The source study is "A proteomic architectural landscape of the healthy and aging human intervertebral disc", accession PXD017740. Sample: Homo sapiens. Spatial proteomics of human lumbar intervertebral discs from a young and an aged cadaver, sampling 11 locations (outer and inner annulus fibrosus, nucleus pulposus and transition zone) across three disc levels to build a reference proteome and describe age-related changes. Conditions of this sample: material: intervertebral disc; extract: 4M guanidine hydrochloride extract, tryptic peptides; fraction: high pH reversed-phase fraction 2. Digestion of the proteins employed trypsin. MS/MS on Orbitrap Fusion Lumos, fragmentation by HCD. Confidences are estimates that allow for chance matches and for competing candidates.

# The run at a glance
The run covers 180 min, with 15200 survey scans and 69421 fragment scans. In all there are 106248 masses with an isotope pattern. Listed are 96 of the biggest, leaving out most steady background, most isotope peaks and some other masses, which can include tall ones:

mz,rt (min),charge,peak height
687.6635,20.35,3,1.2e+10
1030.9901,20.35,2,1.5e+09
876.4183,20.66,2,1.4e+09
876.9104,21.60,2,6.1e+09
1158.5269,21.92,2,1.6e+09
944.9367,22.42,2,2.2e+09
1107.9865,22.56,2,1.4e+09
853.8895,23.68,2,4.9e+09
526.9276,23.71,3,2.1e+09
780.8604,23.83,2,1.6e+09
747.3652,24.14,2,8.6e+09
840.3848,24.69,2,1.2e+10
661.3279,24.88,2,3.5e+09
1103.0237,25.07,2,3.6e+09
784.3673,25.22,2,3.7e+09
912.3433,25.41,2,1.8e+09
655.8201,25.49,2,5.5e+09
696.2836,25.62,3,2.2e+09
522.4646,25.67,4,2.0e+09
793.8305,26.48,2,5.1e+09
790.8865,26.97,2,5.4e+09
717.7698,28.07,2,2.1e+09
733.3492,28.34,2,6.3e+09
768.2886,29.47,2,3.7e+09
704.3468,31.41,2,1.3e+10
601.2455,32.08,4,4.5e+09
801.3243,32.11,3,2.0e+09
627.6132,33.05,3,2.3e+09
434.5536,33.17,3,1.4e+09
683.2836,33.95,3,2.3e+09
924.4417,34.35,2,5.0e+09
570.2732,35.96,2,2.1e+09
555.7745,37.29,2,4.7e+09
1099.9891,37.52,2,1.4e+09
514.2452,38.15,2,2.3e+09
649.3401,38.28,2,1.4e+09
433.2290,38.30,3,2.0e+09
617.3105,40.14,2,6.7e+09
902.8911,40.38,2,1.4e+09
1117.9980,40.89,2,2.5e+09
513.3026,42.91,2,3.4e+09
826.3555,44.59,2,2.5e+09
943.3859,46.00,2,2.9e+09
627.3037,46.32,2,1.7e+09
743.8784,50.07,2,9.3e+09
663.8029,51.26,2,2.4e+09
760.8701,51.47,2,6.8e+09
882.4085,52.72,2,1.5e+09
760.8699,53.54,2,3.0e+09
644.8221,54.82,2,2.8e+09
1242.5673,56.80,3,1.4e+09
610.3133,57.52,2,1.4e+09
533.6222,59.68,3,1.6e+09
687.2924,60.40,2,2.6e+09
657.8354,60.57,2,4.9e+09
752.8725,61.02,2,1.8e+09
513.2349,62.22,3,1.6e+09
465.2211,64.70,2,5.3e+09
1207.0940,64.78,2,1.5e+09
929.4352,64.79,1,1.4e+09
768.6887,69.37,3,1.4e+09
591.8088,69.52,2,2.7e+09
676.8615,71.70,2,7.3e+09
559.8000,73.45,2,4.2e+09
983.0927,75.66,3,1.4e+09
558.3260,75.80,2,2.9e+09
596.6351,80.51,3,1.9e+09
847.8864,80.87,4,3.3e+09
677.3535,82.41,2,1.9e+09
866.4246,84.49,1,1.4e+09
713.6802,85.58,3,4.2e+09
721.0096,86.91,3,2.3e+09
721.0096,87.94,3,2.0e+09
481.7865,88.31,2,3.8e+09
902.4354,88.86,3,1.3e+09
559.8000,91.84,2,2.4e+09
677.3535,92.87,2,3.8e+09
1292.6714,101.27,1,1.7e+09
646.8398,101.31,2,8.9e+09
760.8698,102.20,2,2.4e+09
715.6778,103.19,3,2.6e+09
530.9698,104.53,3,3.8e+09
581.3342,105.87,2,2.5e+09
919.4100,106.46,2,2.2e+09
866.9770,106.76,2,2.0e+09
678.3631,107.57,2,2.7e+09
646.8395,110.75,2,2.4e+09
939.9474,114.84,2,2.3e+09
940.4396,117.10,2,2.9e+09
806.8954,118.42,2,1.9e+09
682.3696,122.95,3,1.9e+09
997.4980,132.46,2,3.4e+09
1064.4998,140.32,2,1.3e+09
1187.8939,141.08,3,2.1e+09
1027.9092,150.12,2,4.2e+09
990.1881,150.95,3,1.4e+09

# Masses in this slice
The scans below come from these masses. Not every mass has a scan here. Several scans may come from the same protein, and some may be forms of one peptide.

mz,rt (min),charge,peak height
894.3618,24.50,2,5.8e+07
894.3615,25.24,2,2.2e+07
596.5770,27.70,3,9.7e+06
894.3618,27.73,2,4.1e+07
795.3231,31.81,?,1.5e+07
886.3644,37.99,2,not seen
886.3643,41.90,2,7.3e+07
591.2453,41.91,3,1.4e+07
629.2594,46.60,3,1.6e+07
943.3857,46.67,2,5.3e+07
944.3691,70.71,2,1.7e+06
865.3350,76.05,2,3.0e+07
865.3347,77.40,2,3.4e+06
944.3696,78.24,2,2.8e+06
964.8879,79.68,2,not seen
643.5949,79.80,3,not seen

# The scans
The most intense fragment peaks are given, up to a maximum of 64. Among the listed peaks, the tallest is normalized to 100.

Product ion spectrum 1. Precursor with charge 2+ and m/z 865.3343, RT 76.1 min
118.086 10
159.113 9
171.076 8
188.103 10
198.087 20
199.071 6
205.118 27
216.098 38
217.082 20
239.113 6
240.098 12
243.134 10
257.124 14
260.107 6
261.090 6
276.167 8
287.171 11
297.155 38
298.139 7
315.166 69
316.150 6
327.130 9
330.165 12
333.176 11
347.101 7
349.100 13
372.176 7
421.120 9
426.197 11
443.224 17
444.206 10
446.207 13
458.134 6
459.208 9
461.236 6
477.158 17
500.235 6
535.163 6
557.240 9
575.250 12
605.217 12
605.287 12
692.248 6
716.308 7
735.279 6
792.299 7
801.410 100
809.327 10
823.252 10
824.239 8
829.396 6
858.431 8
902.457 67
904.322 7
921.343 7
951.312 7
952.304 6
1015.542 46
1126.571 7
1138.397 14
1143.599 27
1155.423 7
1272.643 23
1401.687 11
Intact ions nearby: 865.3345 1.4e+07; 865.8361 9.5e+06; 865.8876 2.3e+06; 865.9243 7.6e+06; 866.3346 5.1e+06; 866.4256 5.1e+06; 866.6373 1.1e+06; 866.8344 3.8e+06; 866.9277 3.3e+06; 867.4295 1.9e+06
ID: NTVMEC(+57.02)DAC(+57.02)GMQQSV [99%]
Explained peaks:
* 118.086 = y1
* 188.103 = a2
* 198.087 = b2-H2O
* 199.071 = b2-NH3
* 205.118 = y2
* 216.098 = b2
* 287.171 = a3
* 297.155 = b3-H2O
* 298.139 = b3-NH3
* 315.166 = b3
* 316.150 = y3-NH3
* 333.176 = y3
* 347.101 = C(+57.02)DA internal
* 349.100 = C(+57.02)GM internal
* 421.120 = MEC(+57.02) internal
* 443.224 = y4-H2O
* 444.206 = y4-NH3
* 446.207 = b4
* 461.236 = y4
* 477.158 = C(+57.02)GMQ internal
* 557.240 = b5-H2O
* 575.250 = b5
* 735.279 = b6
* 792.299 = y7-NH3
* 809.327 = y7
* 904.322 = b8-NH3
* 921.343 = b8
* 1138.397 = b10
* 1155.423 = y10

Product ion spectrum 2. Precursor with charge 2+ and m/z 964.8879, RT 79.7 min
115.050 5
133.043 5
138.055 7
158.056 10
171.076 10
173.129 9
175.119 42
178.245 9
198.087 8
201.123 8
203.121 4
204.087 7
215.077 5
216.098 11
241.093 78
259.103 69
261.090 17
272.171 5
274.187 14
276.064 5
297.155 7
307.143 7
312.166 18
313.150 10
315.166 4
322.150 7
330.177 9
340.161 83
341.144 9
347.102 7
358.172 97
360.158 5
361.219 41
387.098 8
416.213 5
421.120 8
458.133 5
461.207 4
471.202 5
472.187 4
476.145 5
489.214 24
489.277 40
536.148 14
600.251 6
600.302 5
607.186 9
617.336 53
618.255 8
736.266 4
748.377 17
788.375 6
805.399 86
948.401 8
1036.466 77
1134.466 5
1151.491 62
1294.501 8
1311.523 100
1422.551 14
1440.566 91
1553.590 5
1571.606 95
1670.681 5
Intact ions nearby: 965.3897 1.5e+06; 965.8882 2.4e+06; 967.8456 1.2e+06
ID: (+43.01)-NTVMEC(+57.02)DAC(+57.02)GMQQSVR [85%]; else anything else [15%]
Explained peaks:
* 133.043 = imm(C(cam))
* 158.056 = b1
* 173.129 = TV-CO internal
* 175.119 = y1
* 198.087 = QS-H2O internal
* 201.123 = TV internal
* 216.098 = QS internal
* 241.093 = b2-H2O
* 259.103 = b2
* 261.090 = ME internal
* 274.187 = y2
* 276.064 = C(+57.02)D internal
* 297.155 = QSV-H2O internal
* 315.166 = QSV internal
* 330.177 = a3
* 340.161 = b3-H2O
* 341.144 = b3-NH3
* 347.102 = C(+57.02)DA internal
* 358.172 = b3
* 360.158 = VME internal
* 361.219 = y3
* 421.120 = MEC(+57.02) internal
* 461.207 = TVME internal
* 471.202 = b4-H2O
* 472.187 = b4-NH3
* 476.145 = EC(+57.02)DA internal
* 489.214 = b4
* 489.277 = y4
* 536.148 = MEC(+57.02)D internal
* 617.336 = y5
* 618.255 = b5
* 748.377 = y6
* 788.375 = y7-NH3
* 805.399 = y7
* 948.401 = y8-NH3
* 1036.466 = y9
* 1134.466 = y10-NH3
* 1151.491 = y10
* 1294.501 = y11-NH3
* 1311.523 = y11
* 1422.551 = y12-H2O
* 1440.566 = y12
* 1553.590 = y13-H2O
* 1571.606 = y13
* 1670.681 = y14

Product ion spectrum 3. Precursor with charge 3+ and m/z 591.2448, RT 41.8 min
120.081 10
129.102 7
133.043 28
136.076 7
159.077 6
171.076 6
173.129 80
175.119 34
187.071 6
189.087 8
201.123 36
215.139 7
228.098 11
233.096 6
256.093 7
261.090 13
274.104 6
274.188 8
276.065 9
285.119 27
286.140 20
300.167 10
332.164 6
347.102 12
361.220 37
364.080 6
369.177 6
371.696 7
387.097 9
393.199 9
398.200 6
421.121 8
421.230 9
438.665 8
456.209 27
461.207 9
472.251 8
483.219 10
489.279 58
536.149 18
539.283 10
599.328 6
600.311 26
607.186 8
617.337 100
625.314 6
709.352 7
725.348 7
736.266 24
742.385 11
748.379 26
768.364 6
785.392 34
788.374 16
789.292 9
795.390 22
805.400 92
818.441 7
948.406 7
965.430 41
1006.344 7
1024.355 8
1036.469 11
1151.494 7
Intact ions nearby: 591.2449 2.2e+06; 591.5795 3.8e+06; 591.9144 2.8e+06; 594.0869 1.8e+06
Against scan 2, the neutral mass is about 157.05 Da lighter. Shared peaks include that scan's y2, y3, y4, y5, y6, y7, y9 and y10. Moved by the same mass: scan 2's b3 to 201.123 (b2 here), b4 to 332.164 (b3 here), b5 to 461.207 (b4 here).
ID: TVMEC(+57.02)DAC(+57.02)GMQQSVR [99%]
Explained peaks:
* 133.043 = imm(C(cam))
* 159.077 = DA-CO internal
* 173.129 = a2
* 175.119 = y1
* 187.071 = DA internal
* 201.123 = b2
* 233.096 = ME-CO internal
* 261.090 = ME internal
* 274.188 = y2
* 276.065 = C(+57.02)D internal
* 300.167 = y5-H2O^2+
* 332.164 = b3
* 347.102 = C(+57.02)DA internal
* 361.220 = y3
* 421.121 = MEC(+57.02) internal
* 461.207 = b4
* 472.251 = y4-NH3
* 483.219 = y8^2+
* 489.279 = y4
* 536.149 = MEC(+57.02)D internal
* 599.328 = y5-H2O
* 600.311 = y5-NH3
* 617.337 = y5
* 736.266 = b6
* 748.379 = y6
* 788.374 = y7-NH3
* 789.292 = b7-H2O
* 805.400 = y7
* 948.406 = y8-NH3
* 965.430 = y8
* 1006.344 = b9-H2O
* 1024.355 = b9
* 1036.469 = y9
* 1151.494 = y10

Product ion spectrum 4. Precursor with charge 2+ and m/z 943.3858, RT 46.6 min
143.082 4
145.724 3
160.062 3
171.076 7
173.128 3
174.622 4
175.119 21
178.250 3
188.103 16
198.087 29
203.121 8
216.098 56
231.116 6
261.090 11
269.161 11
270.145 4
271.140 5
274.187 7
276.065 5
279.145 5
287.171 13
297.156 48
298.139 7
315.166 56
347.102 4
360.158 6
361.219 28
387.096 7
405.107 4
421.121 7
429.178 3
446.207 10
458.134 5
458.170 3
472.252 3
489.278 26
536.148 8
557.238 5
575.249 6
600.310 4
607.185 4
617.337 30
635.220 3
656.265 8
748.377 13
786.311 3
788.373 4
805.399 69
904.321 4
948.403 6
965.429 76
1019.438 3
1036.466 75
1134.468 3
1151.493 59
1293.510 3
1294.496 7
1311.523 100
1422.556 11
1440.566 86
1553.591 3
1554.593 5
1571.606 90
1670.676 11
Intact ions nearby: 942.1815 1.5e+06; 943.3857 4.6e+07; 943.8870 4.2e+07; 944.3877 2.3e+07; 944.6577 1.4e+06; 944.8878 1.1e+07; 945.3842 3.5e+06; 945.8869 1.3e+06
Compared with scan 2, the neutral mass is about 43.00 Da lighter. The peaks in common include scan 2's y6, y7, y9, y10, y11, y12, y13 and y14. Shifted by that mass: that scan's b2 to 216.098, b3 to 315.166, b4 to 446.207, b5 to 575.249.
ID: NTVMEC(+57.02)DAC(+57.02)GMQQSVR [99%]
Explained peaks:
* 175.119 = y1
* 188.103 = a2
* 198.087 = b2-H2O
* 203.121 = VM-CO internal
* 216.098 = b2
* 231.116 = VM internal
* 261.090 = ME internal
* 274.187 = y2
* 276.065 = C(+57.02)D internal
* 287.171 = a3
* 297.156 = b3-H2O
* 298.139 = b3-NH3
* 315.166 = b3
* 347.102 = C(+57.02)DA internal
* 360.158 = VME internal
* 361.219 = y3
* 387.096 = EC(+57.02)D-H2O internal
* 405.107 = EC(+57.02)D internal
* 421.121 = MEC(+57.02) internal
* 429.178 = b4-NH3
* 446.207 = b4
* 472.252 = y4-NH3
* 489.278 = y4
* 536.148 = MEC(+57.02)D internal
* 557.238 = b5-H2O
* 575.249 = b5
* 600.310 = y5-NH3
* 617.337 = y5
* 656.265 = y11^2+
* 748.377 = y6
* 786.311 = y13^2+
* 788.373 = y7-NH3
* 805.399 = y7
* 904.321 = b8-NH3
* 948.403 = y8-NH3
* 965.429 = y8
* 1019.438 = y9-NH3
* 1036.466 = y9
* 1134.468 = y10-NH3
* 1151.493 = y10
* 1293.510 = y11-H2O
* 1294.496 = y11-NH3
* 1311.523 = y11
* 1422.556 = y12-H2O
* 1440.566 = y12
* 1553.591 = y13-H2O
* 1554.593 = y13-NH3
* 1571.606 = y13
* 1670.676 = y14

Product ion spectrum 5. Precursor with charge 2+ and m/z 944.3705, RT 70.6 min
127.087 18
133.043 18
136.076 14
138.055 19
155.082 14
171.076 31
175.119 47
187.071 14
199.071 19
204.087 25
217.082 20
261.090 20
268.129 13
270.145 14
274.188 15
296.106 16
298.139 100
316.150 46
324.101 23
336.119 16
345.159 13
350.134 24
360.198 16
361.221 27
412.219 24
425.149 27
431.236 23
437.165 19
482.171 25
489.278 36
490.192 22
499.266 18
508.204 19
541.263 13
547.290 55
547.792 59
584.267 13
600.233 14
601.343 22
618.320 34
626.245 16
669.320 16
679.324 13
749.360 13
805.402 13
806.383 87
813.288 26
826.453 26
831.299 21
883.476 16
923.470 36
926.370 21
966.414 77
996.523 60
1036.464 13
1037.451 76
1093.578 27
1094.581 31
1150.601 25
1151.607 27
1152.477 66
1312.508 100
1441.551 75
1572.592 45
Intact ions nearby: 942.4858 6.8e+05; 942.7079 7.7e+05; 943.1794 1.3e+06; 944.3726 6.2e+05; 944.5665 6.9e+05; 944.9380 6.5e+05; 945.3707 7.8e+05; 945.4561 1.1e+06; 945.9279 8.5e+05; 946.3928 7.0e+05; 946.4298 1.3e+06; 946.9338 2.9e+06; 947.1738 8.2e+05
Against scan 4, this peptide measures about 1.97 Da heavier. Recurring here: that scan's y1, y2, y3 and y4.
ID: N(+0.98)TVMEC(+57.02)DAC(+57.02)GMQ(+0.98)QSVR [95%]
Explained peaks:
* 133.043 = imm(C(cam))
* 175.119 = y1
* 187.071 = DA internal
* 199.071 = b2-H2O
* 217.082 = b2
* 261.090 = ME internal
* 274.188 = y2
* 298.139 = b3-H2O
* 316.150 = b3
* 361.221 = y3
* 489.278 = y4
* 618.320 = y5
* 749.360 = y6
* 806.383 = y7
* 966.414 = y8
* 1037.451 = y9
* 1152.477 = y10
* 1312.508 = y11
* 1441.551 = y12
* 1572.592 = y13

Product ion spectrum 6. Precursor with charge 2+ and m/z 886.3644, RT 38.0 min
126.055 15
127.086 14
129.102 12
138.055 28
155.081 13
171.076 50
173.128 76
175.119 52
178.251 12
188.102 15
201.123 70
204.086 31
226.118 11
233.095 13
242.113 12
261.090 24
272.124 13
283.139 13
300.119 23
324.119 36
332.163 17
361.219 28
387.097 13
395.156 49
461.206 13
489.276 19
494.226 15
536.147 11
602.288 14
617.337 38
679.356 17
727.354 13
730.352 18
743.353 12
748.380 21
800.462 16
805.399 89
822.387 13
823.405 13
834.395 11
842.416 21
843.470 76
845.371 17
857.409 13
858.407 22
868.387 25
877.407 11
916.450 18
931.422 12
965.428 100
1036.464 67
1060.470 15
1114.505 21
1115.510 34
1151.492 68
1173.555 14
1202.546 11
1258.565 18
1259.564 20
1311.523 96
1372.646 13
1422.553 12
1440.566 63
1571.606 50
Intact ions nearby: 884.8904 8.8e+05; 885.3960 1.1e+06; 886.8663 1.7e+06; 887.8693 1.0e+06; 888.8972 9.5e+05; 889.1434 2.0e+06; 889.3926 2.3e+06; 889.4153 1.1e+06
Same neutral mass as scan 3, at another charge, but 4 min earlier. Recurring here: that scan's y3, y4, y5, y6, y7, y8, y9 and y10.
ID: TVMEC(+57.02)DAC(+57.02)GMQQSVR [99%]
Explained peaks:
* 173.128 = a2
* 175.119 = y1
* 201.123 = b2
* 233.095 = ME-CO internal
* 261.090 = ME internal
* 332.163 = b3
* 361.219 = y3
* 461.206 = b4
* 489.276 = y4
* 536.147 = MEC(+57.02)D internal
* 617.337 = y5
* 748.380 = y6
* 805.399 = y7
* 965.428 = y8
* 1036.464 = y9
* 1151.492 = y10
* 1311.523 = y11
* 1422.553 = y12-H2O
* 1440.566 = y12
* 1571.606 = y13

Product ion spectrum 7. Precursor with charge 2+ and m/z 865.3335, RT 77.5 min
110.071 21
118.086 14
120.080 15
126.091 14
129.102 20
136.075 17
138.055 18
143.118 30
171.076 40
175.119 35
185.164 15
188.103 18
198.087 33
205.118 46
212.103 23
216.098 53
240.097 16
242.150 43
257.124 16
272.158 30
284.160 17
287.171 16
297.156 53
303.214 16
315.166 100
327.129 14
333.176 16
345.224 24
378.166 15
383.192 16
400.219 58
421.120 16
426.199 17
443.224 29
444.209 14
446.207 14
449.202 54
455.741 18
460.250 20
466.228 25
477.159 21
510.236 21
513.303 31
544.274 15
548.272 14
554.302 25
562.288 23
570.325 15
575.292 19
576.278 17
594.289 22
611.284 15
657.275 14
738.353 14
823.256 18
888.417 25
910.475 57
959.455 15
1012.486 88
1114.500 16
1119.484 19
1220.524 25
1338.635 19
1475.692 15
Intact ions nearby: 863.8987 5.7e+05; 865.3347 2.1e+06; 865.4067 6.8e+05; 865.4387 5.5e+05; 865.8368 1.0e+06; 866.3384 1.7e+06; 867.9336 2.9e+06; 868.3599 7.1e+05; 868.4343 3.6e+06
Same precursor as scan 1. Shared peaks include that scan's b2, b3, b4, y1, y2 and y3.
ID: NTVMEC(+57.02)DAC(+57.02)GMQQSV [90%]
Explained peaks:
* 118.086 = y1
* 188.103 = a2
* 198.087 = b2-H2O
* 205.118 = y2
* 216.098 = b2
* 287.171 = a3
* 297.156 = b3-H2O
* 315.166 = b3
* 333.176 = y3
* 421.120 = MEC(+57.02) internal
* 443.224 = y4-H2O
* 444.209 = y4-NH3
* 446.207 = b4
* 477.159 = C(+57.02)GMQ internal

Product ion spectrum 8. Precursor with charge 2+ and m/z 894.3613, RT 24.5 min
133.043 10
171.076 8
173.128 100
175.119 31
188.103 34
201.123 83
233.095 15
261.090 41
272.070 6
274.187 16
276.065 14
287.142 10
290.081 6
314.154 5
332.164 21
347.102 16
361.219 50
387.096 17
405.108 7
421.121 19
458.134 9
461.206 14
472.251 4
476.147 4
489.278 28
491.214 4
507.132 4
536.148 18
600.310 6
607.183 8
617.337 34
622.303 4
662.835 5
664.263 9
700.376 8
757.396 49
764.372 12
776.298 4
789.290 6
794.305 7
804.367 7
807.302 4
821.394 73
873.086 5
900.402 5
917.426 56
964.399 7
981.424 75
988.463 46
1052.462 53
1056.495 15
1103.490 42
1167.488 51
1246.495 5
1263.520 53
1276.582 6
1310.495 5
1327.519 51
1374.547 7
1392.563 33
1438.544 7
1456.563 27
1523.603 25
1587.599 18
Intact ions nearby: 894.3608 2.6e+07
Relative to scan 6, this peptide measures about 15.99 Da heavier. Shared peaks include that scan's b2, b3, b4, y1, y3, y4 and y5. Moved by the same mass: that scan's y6 to 764.372, y7 to 821.394, y8 to 981.424, y9 to 1052.462, y10 to 1167.488.
ID: TVMEC(+57.02)DAC(+57.02)GM(+15.99)QQSVR [99%]
Explained peaks:
* 133.043 = imm(C(cam))
* 173.128 = a2
* 175.119 = y1
* 201.123 = b2
* 233.095 = ME-CO internal
* 261.090 = ME internal
* 272.070 = EC(+57.02)-H2O internal
* 274.187 = y2
* 276.065 = C(+57.02)D internal
* 290.081 = EC(+57.02) internal
* 314.154 = b3-H2O
* 332.164 = b3
* 347.102 = C(+57.02)DA internal
* 361.219 = y3
* 387.096 = EC(+57.02)D-H2O internal
* 405.108 = EC(+57.02)D internal
* 421.121 = MEC(+57.02) internal
* 461.206 = b4
* 472.251 = y4-NH3
* 476.147 = EC(+57.02)DA internal
* 489.278 = y4
* 491.214 = y8^2+
* 507.132 = C(+57.02)DAC(+57.02) internal
* 536.148 = MEC(+57.02)D internal
* 600.310 = y5-NH3
* 617.337 = y5
* 664.263 = y11^2+
* 700.376 = y6-CH4SO
* 757.396 = y7-CH4SO
* 764.372 = y6
* 789.290 = b7-H2O
* 794.305 = y13^2+
* 804.367 = y7-NH3
* 807.302 = b7
* 821.394 = y7
* 917.426 = y8-CH4SO
* 964.399 = y8-NH3
* 981.424 = y8
* 988.463 = y9-CH4SO
* 1052.462 = y9
* 1103.490 = y10-CH4SO
* 1167.488 = y10
* 1263.520 = y11-CH4SO
* 1310.495 = y11-NH3
* 1327.519 = y11
* 1392.563 = y12-CH4SO
* 1438.544 = y12-H2O
* 1456.563 = y12
* 1523.603 = y13-CH4SO
* 1587.599 = y13

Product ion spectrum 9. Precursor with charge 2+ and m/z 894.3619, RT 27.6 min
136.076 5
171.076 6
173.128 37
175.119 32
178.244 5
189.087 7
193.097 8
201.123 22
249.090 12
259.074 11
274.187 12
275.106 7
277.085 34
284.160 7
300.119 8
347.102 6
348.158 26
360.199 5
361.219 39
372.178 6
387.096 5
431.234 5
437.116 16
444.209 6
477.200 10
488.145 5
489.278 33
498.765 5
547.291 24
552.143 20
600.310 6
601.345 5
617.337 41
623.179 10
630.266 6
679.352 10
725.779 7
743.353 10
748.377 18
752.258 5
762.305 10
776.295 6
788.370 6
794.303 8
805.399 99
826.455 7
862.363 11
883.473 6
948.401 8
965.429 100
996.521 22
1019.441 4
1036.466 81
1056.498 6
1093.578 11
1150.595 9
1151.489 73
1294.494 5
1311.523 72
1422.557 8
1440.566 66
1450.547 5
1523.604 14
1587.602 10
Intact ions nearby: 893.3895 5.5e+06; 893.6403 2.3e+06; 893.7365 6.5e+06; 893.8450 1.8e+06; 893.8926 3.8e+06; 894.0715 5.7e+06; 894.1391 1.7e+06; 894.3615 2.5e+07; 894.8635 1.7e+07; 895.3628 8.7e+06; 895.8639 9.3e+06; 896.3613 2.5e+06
Same precursor as scan 8, but 3 min later. A modification may sit on another residue here, which would move the fragments between the two sites. The peaks in common include that scan's b2, y1, y2, y3, y4, y5, y13 and y13^2+.
ID: TVM(+15.99)EC(+57.02)DAC(+57.02)GMQQSVR [99%]
Explained peaks:
* 173.128 = a2
* 175.119 = y1
* 201.123 = b2
* 249.090 = M(+15.99)E-CO internal
* 259.074 = M(+15.99)E-H2O internal
* 274.187 = y2
* 277.085 = M(+15.99)E internal
* 284.160 = b3-CH4SO
* 347.102 = C(+57.02)DA internal
* 348.158 = b3
* 361.219 = y3
* 437.116 = M(+15.99)EC(+57.02) internal
* 477.200 = b4
* 489.278 = y4
* 552.143 = M(+15.99)EC(+57.02)D internal
* 600.310 = y5-NH3
* 617.337 = y5
* 748.377 = y6
* 752.258 = b6
* 762.305 = y13-CH4SO^2+
* 788.370 = y7-NH3
* 794.303 = y13^2+
* 805.399 = y7
* 862.363 = precursor-CH4SO^2+
* 948.401 = y8-NH3
* 965.429 = y8
* 1019.441 = y9-NH3
* 1036.466 = y9
* 1151.489 = y10
* 1294.494 = y11-NH3
* 1311.523 = y11
* 1422.557 = y12-H2O
* 1440.566 = y12
* 1450.547 = b13-CH4SO
* 1523.604 = y13-CH4SO
* 1587.602 = y13

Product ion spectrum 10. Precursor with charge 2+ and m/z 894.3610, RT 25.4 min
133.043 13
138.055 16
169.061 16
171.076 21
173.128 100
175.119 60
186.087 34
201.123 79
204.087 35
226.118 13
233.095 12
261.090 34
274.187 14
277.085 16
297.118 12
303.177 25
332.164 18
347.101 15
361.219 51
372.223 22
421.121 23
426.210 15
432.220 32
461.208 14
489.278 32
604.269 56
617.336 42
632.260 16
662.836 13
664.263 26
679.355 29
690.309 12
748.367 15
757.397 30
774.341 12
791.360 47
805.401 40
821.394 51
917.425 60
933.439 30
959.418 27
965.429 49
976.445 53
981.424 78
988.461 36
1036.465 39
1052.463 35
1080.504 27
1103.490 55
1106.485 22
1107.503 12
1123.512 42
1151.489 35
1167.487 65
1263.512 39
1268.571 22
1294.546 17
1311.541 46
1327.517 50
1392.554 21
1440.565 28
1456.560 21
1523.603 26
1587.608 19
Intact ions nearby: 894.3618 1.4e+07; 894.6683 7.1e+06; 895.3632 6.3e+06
The same precursor as scan 8. Shared peaks include that scan's y7, y8, y9, y10, y11, y11^2+, y12 and y13.
ID: TVMEC(+57.02)DAC(+57.02)GM(+15.99)QQSVR [99%]
Explained peaks:
* 133.043 = imm(C(cam))
* 173.128 = a2
* 175.119 = y1
* 201.123 = b2
* 274.187 = y2
* 332.164 = b3
* 347.101 = C(+57.02)DA internal
* 361.219 = y3
* 421.121 = MEC(+57.02) internal
* 461.208 = b4
* 489.278 = y4
* 617.336 = y5
* 632.260 = y11-CH4SO^2+
* 664.263 = y11^2+
* 757.397 = y7-CH4SO
* 821.394 = y7
* 917.425 = y8-CH4SO
* 981.424 = y8
* 988.461 = y9-CH4SO
* 1052.463 = y9
* 1103.490 = y10-CH4SO
* 1167.487 = y10
* 1263.512 = y11-CH4SO
* 1327.517 = y11
* 1392.554 = y12-CH4SO
* 1456.560 = y12
* 1523.603 = y13-CH4SO
* 1587.608 = y13

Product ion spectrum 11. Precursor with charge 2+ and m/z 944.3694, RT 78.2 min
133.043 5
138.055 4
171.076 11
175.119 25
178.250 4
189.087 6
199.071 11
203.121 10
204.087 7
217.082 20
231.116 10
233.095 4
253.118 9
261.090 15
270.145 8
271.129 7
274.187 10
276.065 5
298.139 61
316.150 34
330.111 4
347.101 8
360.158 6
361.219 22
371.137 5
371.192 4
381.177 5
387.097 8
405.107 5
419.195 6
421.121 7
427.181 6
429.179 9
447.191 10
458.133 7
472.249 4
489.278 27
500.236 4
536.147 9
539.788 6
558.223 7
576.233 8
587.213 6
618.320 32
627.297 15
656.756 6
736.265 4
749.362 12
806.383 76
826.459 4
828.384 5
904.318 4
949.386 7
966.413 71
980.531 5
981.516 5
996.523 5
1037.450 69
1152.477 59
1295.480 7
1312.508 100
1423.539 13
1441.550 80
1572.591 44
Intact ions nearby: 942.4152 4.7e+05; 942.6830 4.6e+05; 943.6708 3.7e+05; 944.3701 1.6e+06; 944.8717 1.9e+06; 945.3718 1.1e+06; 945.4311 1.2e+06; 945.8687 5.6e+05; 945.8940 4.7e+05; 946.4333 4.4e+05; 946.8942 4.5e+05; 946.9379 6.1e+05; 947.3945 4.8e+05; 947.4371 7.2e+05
The same precursor as scan 5, but 8 min later. Recurring here: that scan's y6, y7, y8, y9, y10, y11, y12 and y13.
ID: N(+0.98)TVMEC(+57.02)DAC(+57.02)GMQ(+0.98)QSVR [98%]
Explained peaks:
* 133.043 = imm(C(cam))
* 175.119 = y1
* 189.087 = a2
* 199.071 = b2-H2O
* 203.121 = VM-CO internal
* 217.082 = b2
* 231.116 = VM internal
* 233.095 = ME-CO internal
* 261.090 = ME internal
* 274.187 = y2
* 276.065 = C(+57.02)D internal
* 298.139 = b3-H2O
* 316.150 = b3
* 347.101 = C(+57.02)DA internal
* 360.158 = VME internal
* 361.219 = y3
* 387.097 = EC(+57.02)D-H2O internal
* 405.107 = EC(+57.02)D internal
* 419.195 = a4
* 421.121 = MEC(+57.02) internal
* 429.179 = b4-H2O
* 447.191 = b4
* 472.249 = y4-NH3
* 489.278 = y4
* 536.147 = MEC(+57.02)D internal
* 558.223 = b5-H2O
* 576.233 = b5
* 618.320 = y5
* 656.756 = y11^2+
* 736.265 = b6
* 749.362 = y6
* 806.383 = y7
* 904.318 = b8-H2O
* 949.386 = y8-NH3
* 966.413 = y8
* 1037.450 = y9
* 1152.477 = y10
* 1295.480 = y11-NH3
* 1312.508 = y11
* 1423.539 = y12-H2O
* 1441.550 = y12
* 1572.591 = y13

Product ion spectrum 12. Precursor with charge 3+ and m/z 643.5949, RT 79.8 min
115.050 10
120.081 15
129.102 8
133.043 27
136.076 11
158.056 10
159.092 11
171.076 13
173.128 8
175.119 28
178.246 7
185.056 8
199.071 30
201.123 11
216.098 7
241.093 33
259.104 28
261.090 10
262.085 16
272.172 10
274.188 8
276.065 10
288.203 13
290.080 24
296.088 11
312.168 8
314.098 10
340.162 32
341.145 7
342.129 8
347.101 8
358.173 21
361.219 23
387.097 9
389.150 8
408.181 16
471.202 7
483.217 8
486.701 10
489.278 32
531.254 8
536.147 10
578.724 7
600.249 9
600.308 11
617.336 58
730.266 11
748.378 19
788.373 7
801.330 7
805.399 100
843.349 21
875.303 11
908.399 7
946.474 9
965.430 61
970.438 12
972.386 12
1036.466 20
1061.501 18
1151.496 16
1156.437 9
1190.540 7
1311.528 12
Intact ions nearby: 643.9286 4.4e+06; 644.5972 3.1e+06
Same neutral mass as scan 2, in a different charge state and at about the same time. Shared peaks include that scan's y3, y4, y5, y6, y7, y9, y10 and y11.
ID: (+43.01)-NTVMEC(+57.02)DAC(+57.02)GMQQSVR [85%]; else anything else [15%]
Explained peaks:
* 133.043 = imm(C(cam))
* 158.056 = b1
* 173.128 = TV-CO internal
* 175.119 = y1
* 201.123 = TV internal
* 216.098 = QS internal
* 241.093 = b2-H2O
* 259.104 = b2
* 261.090 = ME internal
* 262.085 = EC(+57.02)-CO internal
* 274.188 = y2
* 276.065 = C(+57.02)D internal
* 290.080 = EC(+57.02) internal
* 340.162 = b3-H2O
* 341.145 = b3-NH3
* 347.101 = C(+57.02)DA internal
* 358.173 = b3
* 361.219 = y3
* 471.202 = b4-H2O
* 483.217 = y8^2+
* 489.278 = y4
* 536.147 = MEC(+57.02)D internal
* 600.249 = b5-H2O
* 600.308 = y5-NH3
* 617.336 = y5
* 748.378 = y6
* 788.373 = y7-NH3
* 805.399 = y7
* 875.303 = b7-H2O
* 965.430 = y8
* 1036.466 = y9
* 1151.496 = y10
* 1311.528 = y11

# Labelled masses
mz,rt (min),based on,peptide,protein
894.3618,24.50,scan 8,TVMEC(+57.02)DAC(+57.02)GM(+15.99)QQSVR,COMP
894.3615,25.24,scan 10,TVMEC(+57.02)DAC(+57.02)GM(+15.99)QQSVR,COMP
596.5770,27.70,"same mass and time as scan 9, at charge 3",TVM(+15.99)EC(+57.02)DAC(+57.02)GMQQSVR,COMP
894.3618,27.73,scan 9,TVM(+15.99)EC(+57.02)DAC(+57.02)GMQQSVR,COMP
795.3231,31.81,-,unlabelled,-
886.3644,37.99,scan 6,TVMEC(+57.02)DAC(+57.02)GMQQSVR,COMP
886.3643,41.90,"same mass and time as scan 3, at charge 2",TVMEC(+57.02)DAC(+57.02)GMQQSVR,COMP
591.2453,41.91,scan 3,TVMEC(+57.02)DAC(+57.02)GMQQSVR,COMP
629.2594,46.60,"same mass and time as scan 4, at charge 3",NTVMEC(+57.02)DAC(+57.02)GMQQSVR,COMP
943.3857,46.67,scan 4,NTVMEC(+57.02)DAC(+57.02)GMQQSVR,COMP
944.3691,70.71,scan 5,N(+0.98)TVMEC(+57.02)DAC(+57.02)GMQ(+0.98)QSVR,COMP
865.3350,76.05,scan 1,NTVMEC(+57.02)DAC(+57.02)GMQQSV,COMP
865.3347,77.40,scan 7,NTVMEC(+57.02)DAC(+57.02)GMQQSV,COMP
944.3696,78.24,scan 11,N(+0.98)TVMEC(+57.02)DAC(+57.02)GMQ(+0.98)QSVR,COMP
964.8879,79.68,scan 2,(+43.01)-NTVMEC(+57.02)DAC(+57.02)GMQQSVR,COMP
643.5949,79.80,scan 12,(+43.01)-NTVMEC(+57.02)DAC(+57.02)GMQQSVR,COMP

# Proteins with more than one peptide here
- Scans 1, 2, 3, 4, 5, 6, 7, 8, 9, 10, 11 and 12: 3 peptides of Cartilage oligomeric matrix protein (COMP, P49747). These scans cover residues 64-79 of its 757 residues.